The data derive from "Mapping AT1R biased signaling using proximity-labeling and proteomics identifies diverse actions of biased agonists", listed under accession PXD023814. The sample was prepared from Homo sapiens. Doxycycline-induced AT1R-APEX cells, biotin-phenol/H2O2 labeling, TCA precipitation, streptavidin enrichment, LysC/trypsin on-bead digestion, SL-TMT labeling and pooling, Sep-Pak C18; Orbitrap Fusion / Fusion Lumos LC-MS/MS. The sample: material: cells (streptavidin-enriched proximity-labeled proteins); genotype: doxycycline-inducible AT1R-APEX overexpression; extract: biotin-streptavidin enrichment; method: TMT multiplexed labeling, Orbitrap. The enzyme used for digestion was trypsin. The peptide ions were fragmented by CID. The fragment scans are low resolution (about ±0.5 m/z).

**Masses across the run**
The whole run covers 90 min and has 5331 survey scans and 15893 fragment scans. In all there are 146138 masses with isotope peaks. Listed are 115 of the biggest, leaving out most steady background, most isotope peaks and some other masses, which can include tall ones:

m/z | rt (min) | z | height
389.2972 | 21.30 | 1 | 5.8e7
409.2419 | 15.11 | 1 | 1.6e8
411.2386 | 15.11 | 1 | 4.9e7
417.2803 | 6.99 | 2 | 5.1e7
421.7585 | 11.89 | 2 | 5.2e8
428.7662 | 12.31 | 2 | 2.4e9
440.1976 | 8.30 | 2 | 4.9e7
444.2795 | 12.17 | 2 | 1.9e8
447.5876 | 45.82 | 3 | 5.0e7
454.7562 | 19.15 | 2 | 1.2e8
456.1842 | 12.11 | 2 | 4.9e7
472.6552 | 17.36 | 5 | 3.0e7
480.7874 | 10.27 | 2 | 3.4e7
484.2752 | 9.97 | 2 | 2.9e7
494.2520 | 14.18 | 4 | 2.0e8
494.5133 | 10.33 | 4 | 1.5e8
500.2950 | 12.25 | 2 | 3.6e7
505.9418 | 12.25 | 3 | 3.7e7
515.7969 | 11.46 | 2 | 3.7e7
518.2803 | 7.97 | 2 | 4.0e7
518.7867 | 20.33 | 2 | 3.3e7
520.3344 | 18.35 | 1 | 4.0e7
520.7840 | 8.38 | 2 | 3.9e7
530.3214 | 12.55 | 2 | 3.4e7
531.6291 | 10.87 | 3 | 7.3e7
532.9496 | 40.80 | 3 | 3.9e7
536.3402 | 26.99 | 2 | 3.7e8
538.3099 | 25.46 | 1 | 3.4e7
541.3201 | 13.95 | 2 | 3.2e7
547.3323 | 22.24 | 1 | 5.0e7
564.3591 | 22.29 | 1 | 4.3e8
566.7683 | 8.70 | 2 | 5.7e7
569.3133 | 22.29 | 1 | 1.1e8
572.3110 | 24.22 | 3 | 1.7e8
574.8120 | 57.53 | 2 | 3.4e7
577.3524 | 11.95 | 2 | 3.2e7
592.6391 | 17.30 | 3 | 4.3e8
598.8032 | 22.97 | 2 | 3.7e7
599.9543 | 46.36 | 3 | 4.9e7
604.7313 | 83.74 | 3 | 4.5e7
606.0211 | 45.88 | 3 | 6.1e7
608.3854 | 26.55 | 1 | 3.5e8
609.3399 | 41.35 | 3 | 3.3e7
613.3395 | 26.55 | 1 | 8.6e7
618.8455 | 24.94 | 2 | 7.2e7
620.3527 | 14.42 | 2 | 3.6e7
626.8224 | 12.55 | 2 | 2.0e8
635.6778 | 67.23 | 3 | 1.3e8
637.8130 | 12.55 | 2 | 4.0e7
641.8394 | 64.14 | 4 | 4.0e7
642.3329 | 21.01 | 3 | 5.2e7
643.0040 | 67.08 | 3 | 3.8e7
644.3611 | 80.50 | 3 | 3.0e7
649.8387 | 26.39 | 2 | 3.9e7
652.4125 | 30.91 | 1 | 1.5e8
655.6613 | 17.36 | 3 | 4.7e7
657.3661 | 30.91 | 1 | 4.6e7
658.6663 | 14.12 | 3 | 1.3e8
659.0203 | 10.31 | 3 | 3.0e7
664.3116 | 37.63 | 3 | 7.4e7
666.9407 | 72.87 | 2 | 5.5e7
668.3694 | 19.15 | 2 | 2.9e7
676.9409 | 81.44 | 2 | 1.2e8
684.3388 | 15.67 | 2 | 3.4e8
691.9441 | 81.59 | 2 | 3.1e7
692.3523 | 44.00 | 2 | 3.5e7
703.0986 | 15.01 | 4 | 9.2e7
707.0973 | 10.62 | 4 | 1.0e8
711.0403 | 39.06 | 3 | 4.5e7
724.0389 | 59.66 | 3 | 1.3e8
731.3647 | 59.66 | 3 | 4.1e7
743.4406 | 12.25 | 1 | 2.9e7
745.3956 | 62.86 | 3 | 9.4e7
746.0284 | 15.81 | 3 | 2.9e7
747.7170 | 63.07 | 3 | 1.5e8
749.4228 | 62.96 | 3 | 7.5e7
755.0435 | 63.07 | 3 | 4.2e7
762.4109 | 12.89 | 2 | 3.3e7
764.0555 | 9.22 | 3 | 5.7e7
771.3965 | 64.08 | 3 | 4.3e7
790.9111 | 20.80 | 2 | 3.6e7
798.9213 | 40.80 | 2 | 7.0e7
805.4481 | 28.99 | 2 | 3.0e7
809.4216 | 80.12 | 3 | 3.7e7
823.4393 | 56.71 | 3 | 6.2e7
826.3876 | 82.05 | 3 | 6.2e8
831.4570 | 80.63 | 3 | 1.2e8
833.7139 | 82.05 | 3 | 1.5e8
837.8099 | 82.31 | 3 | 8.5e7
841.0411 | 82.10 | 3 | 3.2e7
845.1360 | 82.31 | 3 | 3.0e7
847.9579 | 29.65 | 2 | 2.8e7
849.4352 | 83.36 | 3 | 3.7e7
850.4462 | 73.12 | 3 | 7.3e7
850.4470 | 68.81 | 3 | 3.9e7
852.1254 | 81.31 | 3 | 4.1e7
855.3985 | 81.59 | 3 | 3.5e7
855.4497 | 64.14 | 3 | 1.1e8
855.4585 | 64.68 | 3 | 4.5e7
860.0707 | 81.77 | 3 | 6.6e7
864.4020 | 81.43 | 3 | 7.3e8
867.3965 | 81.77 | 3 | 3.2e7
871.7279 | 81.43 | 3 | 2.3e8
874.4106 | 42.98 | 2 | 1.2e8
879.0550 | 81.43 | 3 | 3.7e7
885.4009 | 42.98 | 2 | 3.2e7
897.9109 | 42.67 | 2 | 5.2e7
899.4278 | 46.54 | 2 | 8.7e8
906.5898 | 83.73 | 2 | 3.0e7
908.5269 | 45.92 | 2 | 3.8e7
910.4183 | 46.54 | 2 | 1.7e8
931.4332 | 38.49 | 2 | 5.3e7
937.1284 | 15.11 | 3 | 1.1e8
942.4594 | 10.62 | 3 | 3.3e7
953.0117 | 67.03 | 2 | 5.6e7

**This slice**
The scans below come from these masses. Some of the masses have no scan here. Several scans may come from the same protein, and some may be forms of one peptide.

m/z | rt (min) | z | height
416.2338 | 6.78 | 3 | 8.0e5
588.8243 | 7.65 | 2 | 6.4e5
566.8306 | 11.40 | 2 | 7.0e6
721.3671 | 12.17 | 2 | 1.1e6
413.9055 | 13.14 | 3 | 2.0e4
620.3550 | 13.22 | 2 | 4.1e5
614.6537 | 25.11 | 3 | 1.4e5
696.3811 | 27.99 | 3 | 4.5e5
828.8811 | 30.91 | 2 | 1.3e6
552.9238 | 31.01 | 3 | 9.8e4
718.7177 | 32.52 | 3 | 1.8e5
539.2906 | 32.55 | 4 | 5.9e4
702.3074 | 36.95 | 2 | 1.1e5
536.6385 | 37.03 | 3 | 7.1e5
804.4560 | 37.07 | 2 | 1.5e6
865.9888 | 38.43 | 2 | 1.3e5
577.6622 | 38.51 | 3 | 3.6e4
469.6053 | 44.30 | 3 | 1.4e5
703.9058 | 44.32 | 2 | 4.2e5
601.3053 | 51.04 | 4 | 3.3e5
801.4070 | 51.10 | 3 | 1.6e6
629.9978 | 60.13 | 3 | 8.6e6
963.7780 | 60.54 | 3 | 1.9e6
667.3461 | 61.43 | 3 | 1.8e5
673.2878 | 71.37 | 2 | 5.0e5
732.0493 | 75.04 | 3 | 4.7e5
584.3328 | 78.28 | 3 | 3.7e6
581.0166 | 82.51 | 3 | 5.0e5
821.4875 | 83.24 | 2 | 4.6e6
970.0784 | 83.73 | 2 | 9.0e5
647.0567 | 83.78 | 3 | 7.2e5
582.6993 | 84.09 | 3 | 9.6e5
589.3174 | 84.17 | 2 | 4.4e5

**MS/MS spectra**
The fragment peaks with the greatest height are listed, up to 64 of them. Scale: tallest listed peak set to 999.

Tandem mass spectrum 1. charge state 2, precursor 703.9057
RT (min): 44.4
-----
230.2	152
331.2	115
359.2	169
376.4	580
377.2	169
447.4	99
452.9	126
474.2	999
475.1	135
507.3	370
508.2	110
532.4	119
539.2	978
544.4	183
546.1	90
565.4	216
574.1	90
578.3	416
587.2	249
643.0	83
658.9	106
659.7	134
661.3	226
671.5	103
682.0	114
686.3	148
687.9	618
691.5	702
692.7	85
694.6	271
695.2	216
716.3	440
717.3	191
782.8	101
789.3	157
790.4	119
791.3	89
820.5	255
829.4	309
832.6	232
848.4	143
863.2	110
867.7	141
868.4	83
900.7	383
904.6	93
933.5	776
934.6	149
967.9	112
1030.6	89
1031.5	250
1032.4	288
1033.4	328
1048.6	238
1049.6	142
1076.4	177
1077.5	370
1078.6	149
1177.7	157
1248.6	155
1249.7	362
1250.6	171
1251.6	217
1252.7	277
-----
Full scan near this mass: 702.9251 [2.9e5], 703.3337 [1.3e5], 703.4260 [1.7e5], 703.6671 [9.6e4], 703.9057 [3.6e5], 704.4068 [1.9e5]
Possible identities:
1) [+229.1629]-EDLELAMK[+229.1629], confident, 99%
Protein: Serine/threonine-protein kinase 10 (STK10, O94804)
Interpreted peaks: 331.2: a1, 359.2: b1, 376.4: y1, 377.2: y1 iso1, 474.2: b2, 475.1: b2 iso1, 507.3: y2, 508.2: y2 iso1, 578.3: y3, 587.2: b3, 691.5: y4, 692.7: y4 iso1, 716.3: b4, 717.3: b4 iso1, 820.5: y5, 829.4: b5, 933.5: y6, 934.6: y6 iso1, 1031.5: b7, 1048.6: y7, 1049.6: y7 iso1

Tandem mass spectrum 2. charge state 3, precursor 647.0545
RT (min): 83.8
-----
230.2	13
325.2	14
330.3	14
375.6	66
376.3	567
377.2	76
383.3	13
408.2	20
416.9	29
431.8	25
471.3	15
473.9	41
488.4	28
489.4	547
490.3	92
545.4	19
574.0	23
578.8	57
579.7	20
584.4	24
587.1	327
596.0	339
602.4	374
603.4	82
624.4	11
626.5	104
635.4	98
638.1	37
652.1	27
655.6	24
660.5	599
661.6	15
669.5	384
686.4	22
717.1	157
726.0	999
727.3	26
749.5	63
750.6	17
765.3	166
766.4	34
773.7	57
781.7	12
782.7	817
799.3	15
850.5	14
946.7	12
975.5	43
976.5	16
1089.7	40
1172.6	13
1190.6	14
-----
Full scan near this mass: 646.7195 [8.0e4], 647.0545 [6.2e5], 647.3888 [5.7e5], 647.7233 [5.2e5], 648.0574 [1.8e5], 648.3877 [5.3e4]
Possible identities:
1) [+229.1629]-VC[+57.0215]YLPLNTFLLK[+229.1629], confident, 99%
Protein: FERM, ARHGEF and pleckstrin domain-containing protein 2 (FARP2, O94887)
Interpreted peaks: 376.3: y1, 377.2: y1 iso1, 473.9: y6-H2O++, 488.4: b6++, 489.4: y2, 490.3: y2 iso1, 578.8: y8-H2O++, 584.4: y3-H2O, 587.1: b8-H2O++, 596.0: b8++, 602.4: y3, 603.4: y3 iso1, 635.4: y9-H2O++ or b3-NH3, 660.5: b9-H2O++, 669.5: b9++, 717.1: b10-H2O++ or y10-H2O++, 726.0: y10++ or b10++, 749.5: y4, 750.6: y4 iso1, 765.3: b4, 766.4: b4 iso1, 782.7: b11++, 975.5: b6, 976.5: b6 iso1, 1089.7: b7, 1190.6: b8

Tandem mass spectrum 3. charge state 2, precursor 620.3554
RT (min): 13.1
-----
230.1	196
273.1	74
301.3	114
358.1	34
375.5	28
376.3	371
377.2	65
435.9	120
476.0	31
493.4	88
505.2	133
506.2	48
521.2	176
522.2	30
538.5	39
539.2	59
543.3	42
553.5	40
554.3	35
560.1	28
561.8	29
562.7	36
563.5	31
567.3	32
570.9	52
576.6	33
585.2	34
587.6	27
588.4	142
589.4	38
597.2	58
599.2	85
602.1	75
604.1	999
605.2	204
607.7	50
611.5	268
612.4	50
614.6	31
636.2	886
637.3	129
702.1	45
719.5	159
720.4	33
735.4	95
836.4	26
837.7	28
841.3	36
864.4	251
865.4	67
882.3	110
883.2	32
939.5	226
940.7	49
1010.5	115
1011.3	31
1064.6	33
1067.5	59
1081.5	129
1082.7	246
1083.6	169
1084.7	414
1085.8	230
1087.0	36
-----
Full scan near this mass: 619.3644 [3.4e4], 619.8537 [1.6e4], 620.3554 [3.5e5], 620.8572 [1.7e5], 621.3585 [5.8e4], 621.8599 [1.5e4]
Possible identities:
1) [+229.1629]-AGYDVEK[+229.1629], confident, 99%
Protein: Histone H1.2 (H1-2, P16403) (or a close relative)
Interpreted peaks: 273.1: a1, 301.3: b1, 376.3: y1, 377.2: y1 iso1, 493.4: a3, 505.2: y2, 506.2: y2 iso1, 521.2: b3, 522.2: b3 iso1, 604.1: y3, 605.2: y3 iso1, 611.5: p-H2O++, 636.2: b4, 637.3: b4 iso1, 719.5: y4, 720.4: y4 iso1, 735.4: b5, 836.4: a6, 864.4: b6, 882.3: y5, 883.2: y5 iso1, 939.5: y6, 940.7: y6 iso1

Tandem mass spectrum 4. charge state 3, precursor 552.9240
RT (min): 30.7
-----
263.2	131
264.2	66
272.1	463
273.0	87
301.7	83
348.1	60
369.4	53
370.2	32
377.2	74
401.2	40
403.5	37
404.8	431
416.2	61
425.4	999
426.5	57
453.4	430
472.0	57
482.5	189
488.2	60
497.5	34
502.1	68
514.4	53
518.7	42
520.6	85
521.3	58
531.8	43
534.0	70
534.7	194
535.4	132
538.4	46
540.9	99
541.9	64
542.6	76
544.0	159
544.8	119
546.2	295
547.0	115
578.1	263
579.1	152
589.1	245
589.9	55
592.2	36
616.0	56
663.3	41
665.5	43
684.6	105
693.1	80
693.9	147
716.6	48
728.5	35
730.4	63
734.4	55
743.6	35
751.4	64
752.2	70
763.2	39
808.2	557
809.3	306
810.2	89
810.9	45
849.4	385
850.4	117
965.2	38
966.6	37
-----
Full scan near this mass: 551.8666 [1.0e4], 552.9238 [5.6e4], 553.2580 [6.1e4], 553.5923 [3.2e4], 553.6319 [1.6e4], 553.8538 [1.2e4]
Possible identities:
1) [+229.1629]-VGC[+57.0215]FDPYSDDPR, confident, 99%
Protein: Lethal(2) giant larvae protein homolog 1 (LLGL1, Q15334)
Interpreted peaks: 272.1: y2, 404.8: b5++, 425.4: y7++, 453.4: b6++, 482.5: y8++, 502.1: y4, 534.7: b7++, 546.2: b3, 578.1: b8++, 589.1: y5, 589.9: y5 iso1, 693.1: b10++ or b4, 752.2: y6, 808.2: b5, 809.3: b5 iso1, 849.4: y7, 850.4: y7 iso1

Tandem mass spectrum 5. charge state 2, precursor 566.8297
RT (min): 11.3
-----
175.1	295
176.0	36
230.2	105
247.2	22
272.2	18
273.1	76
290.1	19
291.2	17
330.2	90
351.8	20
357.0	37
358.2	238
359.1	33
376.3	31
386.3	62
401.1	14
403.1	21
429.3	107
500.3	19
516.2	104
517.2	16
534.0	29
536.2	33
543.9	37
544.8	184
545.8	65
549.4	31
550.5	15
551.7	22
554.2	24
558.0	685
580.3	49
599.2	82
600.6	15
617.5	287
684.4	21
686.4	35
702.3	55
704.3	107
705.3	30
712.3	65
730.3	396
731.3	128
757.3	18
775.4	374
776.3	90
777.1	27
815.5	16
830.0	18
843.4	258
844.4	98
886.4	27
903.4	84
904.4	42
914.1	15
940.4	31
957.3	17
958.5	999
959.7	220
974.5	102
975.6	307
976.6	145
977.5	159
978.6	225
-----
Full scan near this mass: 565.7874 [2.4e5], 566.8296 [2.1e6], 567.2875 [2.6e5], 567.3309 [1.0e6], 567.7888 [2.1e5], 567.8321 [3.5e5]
Possible identities:
1) [+229.1629]-QASTLIDR, confident, 99%
Protein: Band 4.1-like protein 2 (EPB41L2, O43491)
Interpreted peaks: 175.1: y1, 273.1: y2-NH3, 290.1: y2, 330.2: a1, 358.2: b1, 359.1: b1 iso1, 386.3: y3-NH3, 403.1: y3, 429.3: b2, 516.2: b3 or y4, 558.0: p-H2O++, 599.2: b4-H2O or y5-H2O, 617.5: y5 or b4, 686.4: y6-H2O, 704.3: y6, 705.3: y6 iso1, 730.3: b5, 731.3: b5 iso1, 775.4: y7, 776.3: y7 iso1, 843.4: b6, 844.4: b6 iso1, 940.4: b7-H2O, 958.5: b7, 959.7: b7 iso1

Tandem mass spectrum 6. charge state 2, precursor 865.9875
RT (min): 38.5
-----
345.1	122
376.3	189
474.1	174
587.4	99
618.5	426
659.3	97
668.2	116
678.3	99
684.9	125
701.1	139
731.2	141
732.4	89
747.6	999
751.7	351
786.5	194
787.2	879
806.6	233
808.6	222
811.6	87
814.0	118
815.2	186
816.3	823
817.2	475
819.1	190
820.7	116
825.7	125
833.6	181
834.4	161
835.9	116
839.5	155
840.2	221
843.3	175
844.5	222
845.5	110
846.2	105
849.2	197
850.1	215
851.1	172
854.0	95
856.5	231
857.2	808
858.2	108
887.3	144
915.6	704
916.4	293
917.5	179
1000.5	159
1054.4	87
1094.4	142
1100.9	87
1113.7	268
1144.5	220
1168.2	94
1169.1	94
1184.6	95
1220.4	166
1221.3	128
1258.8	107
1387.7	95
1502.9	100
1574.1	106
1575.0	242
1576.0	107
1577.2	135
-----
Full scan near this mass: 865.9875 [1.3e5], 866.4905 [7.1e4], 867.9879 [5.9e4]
Possible identities:
1) [+229.1629]-DEINDALINQK[+229.1629], confident, 99%
Protein: Serine/threonine-protein kinase MARK1 (MARK1, Q9P0L2)
Interpreted peaks: 345.1: b1, 376.3: y1, 474.1: b2, 587.4: b3, 618.5: y3, 816.3: b5, 817.2: b5 iso1, 844.5: y5, 845.5: y5 iso1, 857.2: p-H2O++, 887.3: b6, 915.6: y6, 916.4: y6 iso1, 1000.5: b7, 1113.7: b8, 1144.5: y8

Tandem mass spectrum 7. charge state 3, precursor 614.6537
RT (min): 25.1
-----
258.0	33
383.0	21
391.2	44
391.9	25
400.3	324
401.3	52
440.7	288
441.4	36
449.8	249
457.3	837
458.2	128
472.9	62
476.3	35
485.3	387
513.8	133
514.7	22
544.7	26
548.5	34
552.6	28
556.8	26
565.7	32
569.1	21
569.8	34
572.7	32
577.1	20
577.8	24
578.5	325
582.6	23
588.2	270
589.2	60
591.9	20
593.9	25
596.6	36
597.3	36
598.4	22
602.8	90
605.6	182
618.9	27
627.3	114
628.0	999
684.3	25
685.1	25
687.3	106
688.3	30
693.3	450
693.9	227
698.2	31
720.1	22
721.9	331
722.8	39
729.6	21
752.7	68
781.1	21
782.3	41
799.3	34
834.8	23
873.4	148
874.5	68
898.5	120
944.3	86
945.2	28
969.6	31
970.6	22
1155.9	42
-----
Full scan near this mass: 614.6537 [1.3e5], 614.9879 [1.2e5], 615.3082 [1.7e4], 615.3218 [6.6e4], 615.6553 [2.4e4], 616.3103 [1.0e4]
Possible identities:
1) [+229.1629]-APDGQTVAGEVMGPQR, confident, 99%
Protein: WD repeat-containing protein 44 (WDR44, Q5JSH3)
Interpreted peaks: 400.3: y3, 401.3: y3 iso1, 449.8: b7++, 457.3: y4, 458.2: y4 iso1, 472.9: y9++, 485.3: a3 or b8++, 578.5: b10++, 588.2: y5, 589.2: y5 iso1, 628.0: b11++, 687.3: y6, 688.3: y6 iso1, 693.3: b12++, 721.9: b13++, 873.4: y8, 874.5: y8 iso1, 898.5: b7, 944.3: y9, 945.2: y9 iso1, 969.6: b8, 970.6: b8 iso1

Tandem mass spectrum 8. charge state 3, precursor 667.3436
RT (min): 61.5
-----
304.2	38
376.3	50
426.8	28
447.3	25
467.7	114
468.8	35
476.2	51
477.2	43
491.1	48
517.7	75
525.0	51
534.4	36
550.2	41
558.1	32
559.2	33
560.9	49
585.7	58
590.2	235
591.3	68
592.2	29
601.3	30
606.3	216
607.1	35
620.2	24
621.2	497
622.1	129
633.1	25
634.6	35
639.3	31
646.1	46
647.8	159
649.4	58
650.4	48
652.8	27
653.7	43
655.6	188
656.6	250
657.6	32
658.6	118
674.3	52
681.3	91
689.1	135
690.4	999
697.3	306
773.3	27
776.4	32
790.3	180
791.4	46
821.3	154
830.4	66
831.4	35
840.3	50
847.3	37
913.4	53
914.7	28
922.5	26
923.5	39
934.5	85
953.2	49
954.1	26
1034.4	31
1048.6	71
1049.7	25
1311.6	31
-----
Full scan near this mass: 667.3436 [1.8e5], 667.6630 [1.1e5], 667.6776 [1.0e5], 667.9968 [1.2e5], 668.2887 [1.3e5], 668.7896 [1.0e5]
Possible identities: unidentified

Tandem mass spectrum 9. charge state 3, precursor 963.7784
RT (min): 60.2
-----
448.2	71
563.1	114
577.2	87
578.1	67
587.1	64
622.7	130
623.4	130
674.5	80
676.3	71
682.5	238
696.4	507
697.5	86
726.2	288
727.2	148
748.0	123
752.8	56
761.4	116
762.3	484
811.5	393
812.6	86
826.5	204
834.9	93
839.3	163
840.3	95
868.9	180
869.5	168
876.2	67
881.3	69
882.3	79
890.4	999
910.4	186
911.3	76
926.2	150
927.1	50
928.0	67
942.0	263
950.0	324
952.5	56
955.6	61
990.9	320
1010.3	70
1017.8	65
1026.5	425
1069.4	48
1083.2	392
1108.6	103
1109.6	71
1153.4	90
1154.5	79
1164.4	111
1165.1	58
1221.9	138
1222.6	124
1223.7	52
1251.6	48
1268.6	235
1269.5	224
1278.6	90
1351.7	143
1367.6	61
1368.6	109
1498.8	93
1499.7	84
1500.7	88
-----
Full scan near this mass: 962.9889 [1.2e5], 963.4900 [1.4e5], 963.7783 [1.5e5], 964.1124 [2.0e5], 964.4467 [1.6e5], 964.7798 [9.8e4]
Possible identities: unidentified

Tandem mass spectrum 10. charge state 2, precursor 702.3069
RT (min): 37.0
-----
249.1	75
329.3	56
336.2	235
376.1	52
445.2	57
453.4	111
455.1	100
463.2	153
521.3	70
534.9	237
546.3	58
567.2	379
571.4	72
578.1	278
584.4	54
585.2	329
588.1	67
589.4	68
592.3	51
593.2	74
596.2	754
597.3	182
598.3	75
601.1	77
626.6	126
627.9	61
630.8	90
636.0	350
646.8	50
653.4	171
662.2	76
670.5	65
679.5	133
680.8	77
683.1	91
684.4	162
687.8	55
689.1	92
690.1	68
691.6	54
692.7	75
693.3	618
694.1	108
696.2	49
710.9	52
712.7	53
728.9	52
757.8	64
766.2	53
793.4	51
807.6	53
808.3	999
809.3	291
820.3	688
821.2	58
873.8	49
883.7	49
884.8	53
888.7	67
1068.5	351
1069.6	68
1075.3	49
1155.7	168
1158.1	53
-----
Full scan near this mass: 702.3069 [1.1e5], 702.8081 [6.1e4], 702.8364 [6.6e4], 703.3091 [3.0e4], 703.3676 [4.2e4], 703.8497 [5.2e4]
Compared with scan 4, the neutral mass is about 253.15 Da lighter. The peaks in common include that scan's b3 and b5. Moved by the same mass: scan 4's y4 to 249.1 (y2 here), y5 to 336.2 (y3 here), y7 to 596.2 (y5 here).
Possible identities:
1) [+229.1629]-VGC[+57.0215]FDPYSDD, confident, 99%
Protein: Lethal(2) giant larvae protein homolog 1 (LLGL1, Q15334)
Interpreted peaks: 249.1: y2, 329.3: b1, 336.2: y3, 546.3: b3, 596.2: y5, 597.3: y5 iso1, 808.3: b5, 809.3: b5 iso1, 1068.5: b7, 1069.6: b7 iso1, 1075.3: y9, 1155.7: b8

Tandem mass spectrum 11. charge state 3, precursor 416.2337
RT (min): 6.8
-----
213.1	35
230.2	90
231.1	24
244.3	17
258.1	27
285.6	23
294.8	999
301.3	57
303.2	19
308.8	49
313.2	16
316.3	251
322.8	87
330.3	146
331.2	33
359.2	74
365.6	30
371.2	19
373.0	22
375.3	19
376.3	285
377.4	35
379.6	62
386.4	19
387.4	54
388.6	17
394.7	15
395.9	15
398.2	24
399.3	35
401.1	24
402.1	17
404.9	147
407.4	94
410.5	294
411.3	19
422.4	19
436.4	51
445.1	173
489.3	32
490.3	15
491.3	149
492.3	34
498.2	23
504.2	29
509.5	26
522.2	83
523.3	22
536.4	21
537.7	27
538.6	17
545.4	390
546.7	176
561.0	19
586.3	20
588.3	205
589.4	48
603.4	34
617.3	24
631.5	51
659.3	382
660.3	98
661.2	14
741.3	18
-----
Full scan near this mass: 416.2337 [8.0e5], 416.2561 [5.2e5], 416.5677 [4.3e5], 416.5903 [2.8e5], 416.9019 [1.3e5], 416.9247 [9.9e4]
Possible identities:
1) [+42.0106]-MANNDAVLK[+229.1629], tentative, 45%
2) none of these, tentative, 55%
Protein: Aminoacyl tRNA synthase complex-interacting multifunctional protein 1 (AIMP1, Q12904), if the peptide is right
Interpreted peaks: 294.8: b5++, 330.3: b6++ or y4++, 359.2: b3, 376.3: y1, 377.4: y1 iso1, 410.5: p-H2O+++, 445.1: y6++, 588.3: b5 or y3, 659.3: b6, 660.3: b6 iso1

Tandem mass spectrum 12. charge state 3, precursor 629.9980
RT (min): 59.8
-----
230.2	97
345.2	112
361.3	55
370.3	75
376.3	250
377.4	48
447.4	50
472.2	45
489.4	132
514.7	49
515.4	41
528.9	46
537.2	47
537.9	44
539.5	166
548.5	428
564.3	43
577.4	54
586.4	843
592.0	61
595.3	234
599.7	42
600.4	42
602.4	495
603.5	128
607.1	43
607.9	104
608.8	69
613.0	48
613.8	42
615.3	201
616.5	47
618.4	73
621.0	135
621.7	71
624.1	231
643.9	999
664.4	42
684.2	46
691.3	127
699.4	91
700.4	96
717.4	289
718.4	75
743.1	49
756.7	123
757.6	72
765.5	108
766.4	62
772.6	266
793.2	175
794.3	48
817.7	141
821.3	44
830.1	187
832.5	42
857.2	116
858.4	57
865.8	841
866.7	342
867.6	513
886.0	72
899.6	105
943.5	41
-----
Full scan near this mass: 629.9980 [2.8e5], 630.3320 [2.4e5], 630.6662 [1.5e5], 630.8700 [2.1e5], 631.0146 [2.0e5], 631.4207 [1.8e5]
Possible identities: no confident match

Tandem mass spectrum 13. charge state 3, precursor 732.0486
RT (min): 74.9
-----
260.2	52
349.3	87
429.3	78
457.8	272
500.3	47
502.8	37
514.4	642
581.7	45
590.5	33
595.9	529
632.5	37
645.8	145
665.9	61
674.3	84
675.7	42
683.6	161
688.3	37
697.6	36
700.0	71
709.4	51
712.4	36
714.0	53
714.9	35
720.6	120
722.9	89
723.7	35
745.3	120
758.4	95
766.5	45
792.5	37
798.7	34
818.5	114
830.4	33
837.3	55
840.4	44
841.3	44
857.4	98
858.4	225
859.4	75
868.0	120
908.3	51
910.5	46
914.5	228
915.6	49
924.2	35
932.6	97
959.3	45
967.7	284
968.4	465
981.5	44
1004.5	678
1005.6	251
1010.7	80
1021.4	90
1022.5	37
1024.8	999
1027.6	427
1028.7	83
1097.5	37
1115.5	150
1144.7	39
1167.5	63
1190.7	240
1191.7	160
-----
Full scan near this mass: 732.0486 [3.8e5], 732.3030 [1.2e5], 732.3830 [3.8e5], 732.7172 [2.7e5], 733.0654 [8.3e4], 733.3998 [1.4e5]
Possible identities:
1) [+229.1629]-LDN[+0.9840]GQVGLYPANYVEAIQ, fairly confident, 85%
2) none of these, doubtful, 15%
Protein: Protein kinase C and casein kinase substrate in neurons protein 2 (PACSIN2, Q9UNF0)
Interpreted peaks: 260.2: y2, 457.8: b7++, 514.4: b8++, 595.9: b9++, 758.4: b5, 818.5: b13++ or y7-H2O, 857.4: b6, 868.0: b14++, 914.5: b7, 915.6: b7 iso1, 932.6: b15++, 968.4: b16++, 1004.5: y9, 1005.6: y9 iso1, 1024.8: b17++, 1027.6: b8, 1028.7: b8 iso1, 1167.5: y10, 1190.7: b9, 1191.7: b9 iso1

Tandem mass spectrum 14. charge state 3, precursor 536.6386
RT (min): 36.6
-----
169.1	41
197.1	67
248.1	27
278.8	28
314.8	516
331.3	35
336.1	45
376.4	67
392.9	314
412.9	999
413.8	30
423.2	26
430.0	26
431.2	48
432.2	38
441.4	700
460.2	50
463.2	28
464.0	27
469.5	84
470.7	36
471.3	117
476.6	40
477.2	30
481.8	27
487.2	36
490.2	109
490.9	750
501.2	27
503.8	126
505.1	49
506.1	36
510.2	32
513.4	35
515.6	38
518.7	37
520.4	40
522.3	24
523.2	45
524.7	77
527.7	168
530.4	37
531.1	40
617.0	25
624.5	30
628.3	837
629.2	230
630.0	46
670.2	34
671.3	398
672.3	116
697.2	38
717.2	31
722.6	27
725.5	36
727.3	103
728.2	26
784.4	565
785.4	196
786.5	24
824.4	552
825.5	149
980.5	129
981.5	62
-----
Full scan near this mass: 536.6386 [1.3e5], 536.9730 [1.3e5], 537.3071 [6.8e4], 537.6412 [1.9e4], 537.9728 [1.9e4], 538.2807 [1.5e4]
Possible identities:
1) [+229.1629]-PAASDLPVPAEGVR, confident, 99%
Protein: Caldesmon (CALD1, Q05682)
Interpreted peaks: 314.8: y6++, 331.3: y3, 392.9: b6++, 412.9: y8++, 441.4: b7++, 460.2: y4, 469.5: y9++, 490.9: b8++, 628.3: y6, 629.2: y6 iso1, 671.3: b5, 672.3: b5 iso1, 727.3: y7, 728.2: y7 iso1, 784.4: b6, 785.4: b6 iso1, 824.4: y8, 825.5: y8 iso1, 980.5: b8, 981.5: b8 iso1

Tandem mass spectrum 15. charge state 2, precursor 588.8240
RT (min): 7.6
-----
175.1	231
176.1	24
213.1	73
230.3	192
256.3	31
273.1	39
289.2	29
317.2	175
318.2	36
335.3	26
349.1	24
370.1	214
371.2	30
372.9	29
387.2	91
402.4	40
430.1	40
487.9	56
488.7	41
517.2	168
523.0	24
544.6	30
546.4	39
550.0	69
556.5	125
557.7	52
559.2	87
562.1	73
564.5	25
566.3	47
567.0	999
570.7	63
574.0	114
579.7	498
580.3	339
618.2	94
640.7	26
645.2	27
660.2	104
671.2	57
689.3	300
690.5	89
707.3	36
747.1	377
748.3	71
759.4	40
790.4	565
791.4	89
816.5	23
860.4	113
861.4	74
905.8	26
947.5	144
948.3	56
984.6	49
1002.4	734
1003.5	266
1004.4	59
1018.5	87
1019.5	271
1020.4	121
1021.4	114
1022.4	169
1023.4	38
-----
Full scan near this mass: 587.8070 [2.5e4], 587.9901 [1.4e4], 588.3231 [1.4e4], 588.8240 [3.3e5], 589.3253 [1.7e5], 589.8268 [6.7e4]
Possible identities:
1) [+229.1629]-SISTATPDR, confident, 99%
Protein: Serine/threonine-protein kinase MARK1 (MARK1, Q9P0L2)
Interpreted peaks: 175.1: y1, 273.1: y2-NH3, 289.2: a1, 317.2: b1, 370.1: y3-NH3, 371.2: y3-NH3 iso1, 387.2: y3, 430.1: b2, 517.2: b3, 559.2: y5, 579.7: p-H2O++, 618.2: b4, 660.2: y6, 671.2: b5-H2O, 689.3: b5, 690.5: b5 iso1, 747.1: y7, 748.3: y7 iso1, 790.4: b6, 791.4: b6 iso1, 860.4: y8, 861.4: y8 iso1, 1002.4: b8, 1003.5: b8 iso1

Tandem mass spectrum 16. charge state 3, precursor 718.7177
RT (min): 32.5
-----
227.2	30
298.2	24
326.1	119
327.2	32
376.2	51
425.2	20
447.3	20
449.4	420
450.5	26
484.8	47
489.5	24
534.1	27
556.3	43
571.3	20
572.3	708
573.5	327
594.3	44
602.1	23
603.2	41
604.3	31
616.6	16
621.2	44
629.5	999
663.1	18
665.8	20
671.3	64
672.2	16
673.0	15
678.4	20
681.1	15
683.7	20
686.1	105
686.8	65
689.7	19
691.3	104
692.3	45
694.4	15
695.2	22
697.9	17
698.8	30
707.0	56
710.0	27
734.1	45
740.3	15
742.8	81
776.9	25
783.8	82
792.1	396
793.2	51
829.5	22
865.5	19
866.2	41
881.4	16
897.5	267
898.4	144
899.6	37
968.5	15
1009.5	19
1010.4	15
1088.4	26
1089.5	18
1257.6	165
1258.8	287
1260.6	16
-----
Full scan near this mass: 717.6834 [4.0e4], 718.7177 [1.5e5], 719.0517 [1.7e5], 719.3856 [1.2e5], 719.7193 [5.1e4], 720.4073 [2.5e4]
Possible identities:
1) [+229.1629]-C[+57.0215]VNPENENAPEVPVK[+229.1629], confident, 99%
Protein: Plexin-A1 (PLXNA1, Q9UIW2)
Interpreted peaks: 376.2: y1, 449.4: y6++, 484.8: y7++, 572.3: y3, 603.2: b3, 629.5: b9++, 671.3: y4, 672.2: y4 iso1, 742.8: b11++, 792.1: b12++, 897.5: y6, 898.4: y6 iso1, 968.5: y7, 1257.6: b9

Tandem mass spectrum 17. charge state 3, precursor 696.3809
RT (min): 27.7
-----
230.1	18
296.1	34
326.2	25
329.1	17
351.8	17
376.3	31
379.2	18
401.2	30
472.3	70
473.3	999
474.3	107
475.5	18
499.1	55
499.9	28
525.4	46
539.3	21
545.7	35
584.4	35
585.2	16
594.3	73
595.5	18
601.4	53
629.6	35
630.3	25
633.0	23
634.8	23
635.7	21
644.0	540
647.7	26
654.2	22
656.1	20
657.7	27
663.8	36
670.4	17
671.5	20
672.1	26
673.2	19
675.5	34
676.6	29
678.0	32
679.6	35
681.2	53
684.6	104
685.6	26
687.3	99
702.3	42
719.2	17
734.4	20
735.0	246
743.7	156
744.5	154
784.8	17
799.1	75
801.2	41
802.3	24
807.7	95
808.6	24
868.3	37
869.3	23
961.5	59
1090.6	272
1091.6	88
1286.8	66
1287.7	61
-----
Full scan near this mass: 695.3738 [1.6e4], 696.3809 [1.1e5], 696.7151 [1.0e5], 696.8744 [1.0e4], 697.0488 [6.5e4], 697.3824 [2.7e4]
Possible identities:
1) [+229.1629]-ELNNTC[+57.0215]EPVVTQPK[+229.1629], confident, 99%
Protein: Heat shock protein 105 kDa (HSPH1, Q92598)
Interpreted peaks: 376.3: y1, 472.3: b2, 473.3: y2, 474.3: y2 iso1, 584.4: y3-NH3, 585.2: y3-NH3 iso1, 594.3: b8++, 601.4: y3, 644.0: y9++ or b9++, 684.6: b10-H2O++ or y4-H2O, 702.3: y4, 735.0: b11-H2O++, 743.7: b11++, 807.7: b12++, 961.5: b6, 1090.6: b7, 1091.6: b7 iso1

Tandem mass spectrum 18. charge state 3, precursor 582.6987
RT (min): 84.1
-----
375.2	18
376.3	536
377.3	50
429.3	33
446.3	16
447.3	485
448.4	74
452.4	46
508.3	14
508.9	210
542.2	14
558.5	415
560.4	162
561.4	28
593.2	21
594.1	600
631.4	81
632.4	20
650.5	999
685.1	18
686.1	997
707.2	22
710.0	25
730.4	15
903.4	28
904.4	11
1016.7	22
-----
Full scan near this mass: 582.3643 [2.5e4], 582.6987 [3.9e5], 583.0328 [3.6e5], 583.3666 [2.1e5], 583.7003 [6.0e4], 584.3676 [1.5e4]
Possible identities:
1) [+229.1629]-C[+57.0215]IGFPVLVALAK[+229.1629], confident, 99%
Protein: Signal peptide peptidase (HM13, Q8TCT9)
Interpreted peaks: 376.3: y1, 377.3: y1 iso1, 429.3: y2-H2O, 447.3: y2, 448.4: y2 iso1, 452.4: b6++, 508.9: b7++, 558.5: b8++, 560.4: y3 or b3, 594.1: y9++ or b9++, 631.4: y4, 632.4: y4 iso1, 650.5: b10++, 686.1: b11++, 707.2: b4, 903.4: b6, 904.4: b6 iso1, 1016.7: b7

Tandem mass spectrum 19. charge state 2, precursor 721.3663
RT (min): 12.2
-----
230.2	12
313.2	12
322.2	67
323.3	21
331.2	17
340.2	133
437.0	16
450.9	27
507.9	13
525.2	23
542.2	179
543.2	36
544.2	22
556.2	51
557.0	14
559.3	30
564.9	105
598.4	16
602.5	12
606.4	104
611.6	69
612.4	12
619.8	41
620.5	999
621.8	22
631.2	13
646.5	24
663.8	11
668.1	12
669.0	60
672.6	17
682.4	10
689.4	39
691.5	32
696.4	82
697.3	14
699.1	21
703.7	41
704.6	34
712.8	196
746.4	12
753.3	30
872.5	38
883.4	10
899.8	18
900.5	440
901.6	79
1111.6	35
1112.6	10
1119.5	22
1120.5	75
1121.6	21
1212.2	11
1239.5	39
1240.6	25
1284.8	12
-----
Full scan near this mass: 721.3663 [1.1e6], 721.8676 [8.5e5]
Possible identities:
1) [+229.1629]-TVEHGFPNQPS, confident, 99%
Protein: Lethal(2) giant larvae protein homolog 1 (LLGL1, Q15334)
Interpreted peaks: 525.2: y5-NH3, 542.2: y5, 543.2: y5 iso1, 559.3: b3, 620.5: b9++, 689.4: y6, 696.4: b4, 697.3: b4 iso1, 753.3: b5, 872.5: a6, 900.5: b6, 901.6: b6 iso1, 1239.5: b9, 1240.6: b9 iso1

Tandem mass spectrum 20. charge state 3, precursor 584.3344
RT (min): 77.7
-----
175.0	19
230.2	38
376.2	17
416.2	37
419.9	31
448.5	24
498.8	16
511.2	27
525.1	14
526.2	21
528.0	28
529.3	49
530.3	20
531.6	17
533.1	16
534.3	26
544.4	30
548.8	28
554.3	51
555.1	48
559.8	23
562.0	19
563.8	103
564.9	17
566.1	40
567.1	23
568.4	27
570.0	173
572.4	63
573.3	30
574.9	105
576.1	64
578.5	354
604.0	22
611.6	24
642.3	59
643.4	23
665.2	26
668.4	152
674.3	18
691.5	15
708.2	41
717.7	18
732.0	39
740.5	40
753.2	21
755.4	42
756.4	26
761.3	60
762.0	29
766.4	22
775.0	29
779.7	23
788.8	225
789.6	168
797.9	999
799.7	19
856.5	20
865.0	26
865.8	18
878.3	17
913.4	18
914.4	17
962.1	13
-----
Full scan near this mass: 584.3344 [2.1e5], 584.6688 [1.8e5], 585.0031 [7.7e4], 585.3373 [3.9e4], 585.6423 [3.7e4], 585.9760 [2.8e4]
Possible identities: not identified

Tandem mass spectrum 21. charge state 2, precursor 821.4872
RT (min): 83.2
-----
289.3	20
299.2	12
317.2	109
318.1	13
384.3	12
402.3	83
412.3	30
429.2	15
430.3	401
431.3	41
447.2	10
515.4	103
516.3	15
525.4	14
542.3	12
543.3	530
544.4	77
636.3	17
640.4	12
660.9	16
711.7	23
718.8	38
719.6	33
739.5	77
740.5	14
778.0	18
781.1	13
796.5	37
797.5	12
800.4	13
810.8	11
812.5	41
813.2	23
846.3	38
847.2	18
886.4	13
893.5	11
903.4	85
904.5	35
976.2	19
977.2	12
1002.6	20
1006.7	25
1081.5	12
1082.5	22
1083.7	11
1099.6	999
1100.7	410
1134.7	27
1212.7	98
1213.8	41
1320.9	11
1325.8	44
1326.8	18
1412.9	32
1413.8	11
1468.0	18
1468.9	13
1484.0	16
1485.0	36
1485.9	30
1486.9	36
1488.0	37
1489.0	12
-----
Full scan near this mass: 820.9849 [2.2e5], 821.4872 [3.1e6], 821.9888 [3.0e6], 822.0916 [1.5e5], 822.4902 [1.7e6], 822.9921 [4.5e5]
Possible identities:
1) [+229.1629]-SLIPVGPIQWFR, confident, 99%
Protein: Tyrosine-protein phosphatase non-receptor type substrate 1 (SIRPA, P78324) (or a close relative)
Interpreted peaks: 317.2: b1, 402.3: a2, 412.3: b2-H2O, 430.3: b2, 431.3: b2 iso1, 515.4: a3, 543.3: b3, 544.4: b3 iso1, 739.5: b5, 740.5: b5 iso1, 796.5: b6, 797.5: b6 iso1, 812.5: p-H2O++, 893.5: b7, 903.4: y7, 904.5: y7 iso1, 1002.6: y8, 1006.7: b8, 1082.5: y9-NH3, 1083.7: y9-NH3 iso1, 1099.6: y9, 1100.7: y9 iso1, 1134.7: b9, 1212.7: y10, 1213.8: y10 iso1, 1325.8: y11, 1326.8: y11 iso1

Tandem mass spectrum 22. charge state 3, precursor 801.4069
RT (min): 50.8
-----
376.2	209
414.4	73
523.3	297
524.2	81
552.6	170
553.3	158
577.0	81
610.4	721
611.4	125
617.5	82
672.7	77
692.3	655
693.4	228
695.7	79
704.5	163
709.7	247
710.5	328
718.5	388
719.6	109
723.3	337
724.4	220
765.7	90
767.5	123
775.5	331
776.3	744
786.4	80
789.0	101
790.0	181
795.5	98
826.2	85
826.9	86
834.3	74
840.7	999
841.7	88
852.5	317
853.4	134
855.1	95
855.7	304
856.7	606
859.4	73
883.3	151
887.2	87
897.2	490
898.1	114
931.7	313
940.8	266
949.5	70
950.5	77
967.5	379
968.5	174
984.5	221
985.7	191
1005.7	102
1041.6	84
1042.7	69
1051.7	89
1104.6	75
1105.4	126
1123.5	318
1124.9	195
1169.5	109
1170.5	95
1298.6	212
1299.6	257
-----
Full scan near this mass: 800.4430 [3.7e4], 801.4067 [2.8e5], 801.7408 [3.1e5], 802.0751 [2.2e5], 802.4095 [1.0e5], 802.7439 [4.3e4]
Possible identities:
1) [+229.1629]-ALYDYEGQEHDELSFK[+229.1629], confident, 99%
Protein: Protein kinase C and casein kinase substrate in neurons protein 2 (PACSIN2, Q9UNF0)
Interpreted peaks: 376.2: y1, 414.4: b2, 523.3: y2, 524.2: y2 iso1, 610.4: y3, 611.4: y3 iso1, 617.5: y8++, 692.3: b4, 693.4: b4 iso1, 718.5: b10++, 723.3: y4, 776.3: b11++, 795.5: p-H2O+++, 840.7: b12++, 852.5: y5, 853.4: y5 iso1, 855.7: y12++, 897.2: b13++, 949.5: y6-H2O, 950.5: y6-NH3, 967.5: y6, 968.5: y6 iso1, 984.5: b6, 1041.6: b7, 1042.7: b7 iso1, 1051.7: y15++, 1104.6: y7, 1169.5: b8, 1170.5: b8 iso1, 1298.6: b9

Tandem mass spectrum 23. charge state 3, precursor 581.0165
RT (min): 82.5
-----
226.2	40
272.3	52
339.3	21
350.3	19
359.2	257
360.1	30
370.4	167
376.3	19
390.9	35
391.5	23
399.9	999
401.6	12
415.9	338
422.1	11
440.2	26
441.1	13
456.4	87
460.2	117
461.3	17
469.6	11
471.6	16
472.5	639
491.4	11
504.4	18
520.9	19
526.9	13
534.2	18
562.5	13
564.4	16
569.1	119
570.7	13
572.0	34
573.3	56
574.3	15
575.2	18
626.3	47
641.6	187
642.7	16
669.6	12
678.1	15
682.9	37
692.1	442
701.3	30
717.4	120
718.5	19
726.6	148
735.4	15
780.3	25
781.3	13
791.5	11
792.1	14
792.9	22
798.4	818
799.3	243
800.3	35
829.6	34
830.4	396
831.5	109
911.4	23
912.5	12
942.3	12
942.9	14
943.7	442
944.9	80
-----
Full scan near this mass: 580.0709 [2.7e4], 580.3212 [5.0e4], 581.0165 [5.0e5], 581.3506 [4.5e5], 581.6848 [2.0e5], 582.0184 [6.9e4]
Possible identities:
1) [+229.1629]-ILTC[+57.0215]LLPQLTSPR, confident, 99%
Protein: Cullin-associated NEDD8-dissociated protein 1 (CAND1, Q86VP6)
Interpreted peaks: 272.3: y2, 359.2: y3, 360.1: y3 iso1, 390.9: y7-H2O++, 399.9: y7++, 415.9: b5++, 456.4: y8++ or b2, 460.2: y4, 461.3: y4 iso1, 472.5: b6++, 573.3: y5, 574.3: y5 iso1, 641.6: b9++, 682.9: b10-H2O++, 692.1: b10++, 701.3: y6, 717.4: b4, 718.5: b4 iso1, 726.6: b11-H2O++, 798.4: y7, 799.3: y7 iso1, 830.4: b5, 831.5: b5 iso1, 911.4: y8, 912.5: y8 iso1, 943.7: b6

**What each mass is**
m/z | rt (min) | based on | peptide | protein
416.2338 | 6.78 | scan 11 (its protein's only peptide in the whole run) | [+42.0106]-MANNDAVLK[+229.1629] (only a guess) | AIMP1, if the peptide is right (rests on one peptide)
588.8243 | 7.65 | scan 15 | [+229.1629]-SISTATPDR | MARK1
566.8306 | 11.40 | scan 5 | [+229.1629]-QASTLIDR | EPB41L2
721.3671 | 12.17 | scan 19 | [+229.1629]-TVEHGFPNQPS | LLGL1
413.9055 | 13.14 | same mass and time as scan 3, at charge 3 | [+229.1629]-AGYDVEK[+229.1629] | H1-2 (or a close relative)
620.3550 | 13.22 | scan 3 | [+229.1629]-AGYDVEK[+229.1629] | H1-2 (or a close relative)
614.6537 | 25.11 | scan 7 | [+229.1629]-APDGQTVAGEVMGPQR | WDR44
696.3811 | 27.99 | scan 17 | [+229.1629]-ELNNTC[+57.0215]EPVVTQPK[+229.1629] | HSPH1
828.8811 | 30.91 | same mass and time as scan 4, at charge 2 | [+229.1629]-VGC[+57.0215]FDPYSDDPR | LLGL1
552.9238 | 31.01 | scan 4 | [+229.1629]-VGC[+57.0215]FDPYSDDPR | LLGL1
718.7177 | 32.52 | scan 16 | [+229.1629]-C[+57.0215]VNPENENAPEVPVK[+229.1629] | PLXNA1
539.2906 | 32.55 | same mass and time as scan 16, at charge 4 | [+229.1629]-C[+57.0215]VNPENENAPEVPVK[+229.1629] | PLXNA1
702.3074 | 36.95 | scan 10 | [+229.1629]-VGC[+57.0215]FDPYSDD | LLGL1
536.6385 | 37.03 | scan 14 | [+229.1629]-PAASDLPVPAEGVR | CALD1
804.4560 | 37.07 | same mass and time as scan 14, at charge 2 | [+229.1629]-PAASDLPVPAEGVR | CALD1
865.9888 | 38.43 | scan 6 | [+229.1629]-DEINDALINQK[+229.1629] | MARK1
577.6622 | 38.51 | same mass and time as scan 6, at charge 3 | [+229.1629]-DEINDALINQK[+229.1629] | MARK1
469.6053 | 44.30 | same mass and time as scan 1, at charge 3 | [+229.1629]-EDLELAMK[+229.1629] | STK10
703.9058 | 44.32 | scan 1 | [+229.1629]-EDLELAMK[+229.1629] | STK10
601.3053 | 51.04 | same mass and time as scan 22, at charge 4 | [+229.1629]-ALYDYEGQEHDELSFK[+229.1629] | PACSIN2
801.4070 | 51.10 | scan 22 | [+229.1629]-ALYDYEGQEHDELSFK[+229.1629] | PACSIN2
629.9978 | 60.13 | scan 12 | unknown | -
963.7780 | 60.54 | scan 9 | unknown | -
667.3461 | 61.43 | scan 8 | unknown | -
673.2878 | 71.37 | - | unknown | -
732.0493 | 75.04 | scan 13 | [+229.1629]-LDN[+0.9840]GQVGLYPANYVEAIQ | PACSIN2
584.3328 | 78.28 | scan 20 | unknown | -
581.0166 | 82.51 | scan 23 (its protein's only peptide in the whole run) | [+229.1629]-ILTC[+57.0215]LLPQLTSPR | CAND1 (rests on one peptide)
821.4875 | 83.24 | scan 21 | [+229.1629]-SLIPVGPIQWFR | SIRPA (or a close relative)
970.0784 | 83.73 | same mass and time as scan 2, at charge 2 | [+229.1629]-VC[+57.0215]YLPLNTFLLK[+229.1629] | FARP2
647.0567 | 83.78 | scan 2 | [+229.1629]-VC[+57.0215]YLPLNTFLLK[+229.1629] | FARP2
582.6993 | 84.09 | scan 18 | [+229.1629]-C[+57.0215]IGFPVLVALAK[+229.1629] | HM13
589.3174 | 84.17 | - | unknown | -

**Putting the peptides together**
- Scans 4, 10 and 19: 3 peptides of Lethal(2) giant larvae protein homolog 1 (LLGL1, Q15334). These scans cover residues 28-38 and 503-514 of its 1064 residues.
- Scans 6 and 15: 2 peptides of Serine/threonine-protein kinase MARK1 (MARK1, Q9P0L2). These scans cover residues 347-357 and 593-601 of its 795 residues.
- Scans 13 and 22: 2 peptides of Protein kinase C and casein kinase substrate in neurons protein 2 (PACSIN2, Q9UNF0). These scans cover residues 433-448 and 469-486 of its 486 residues.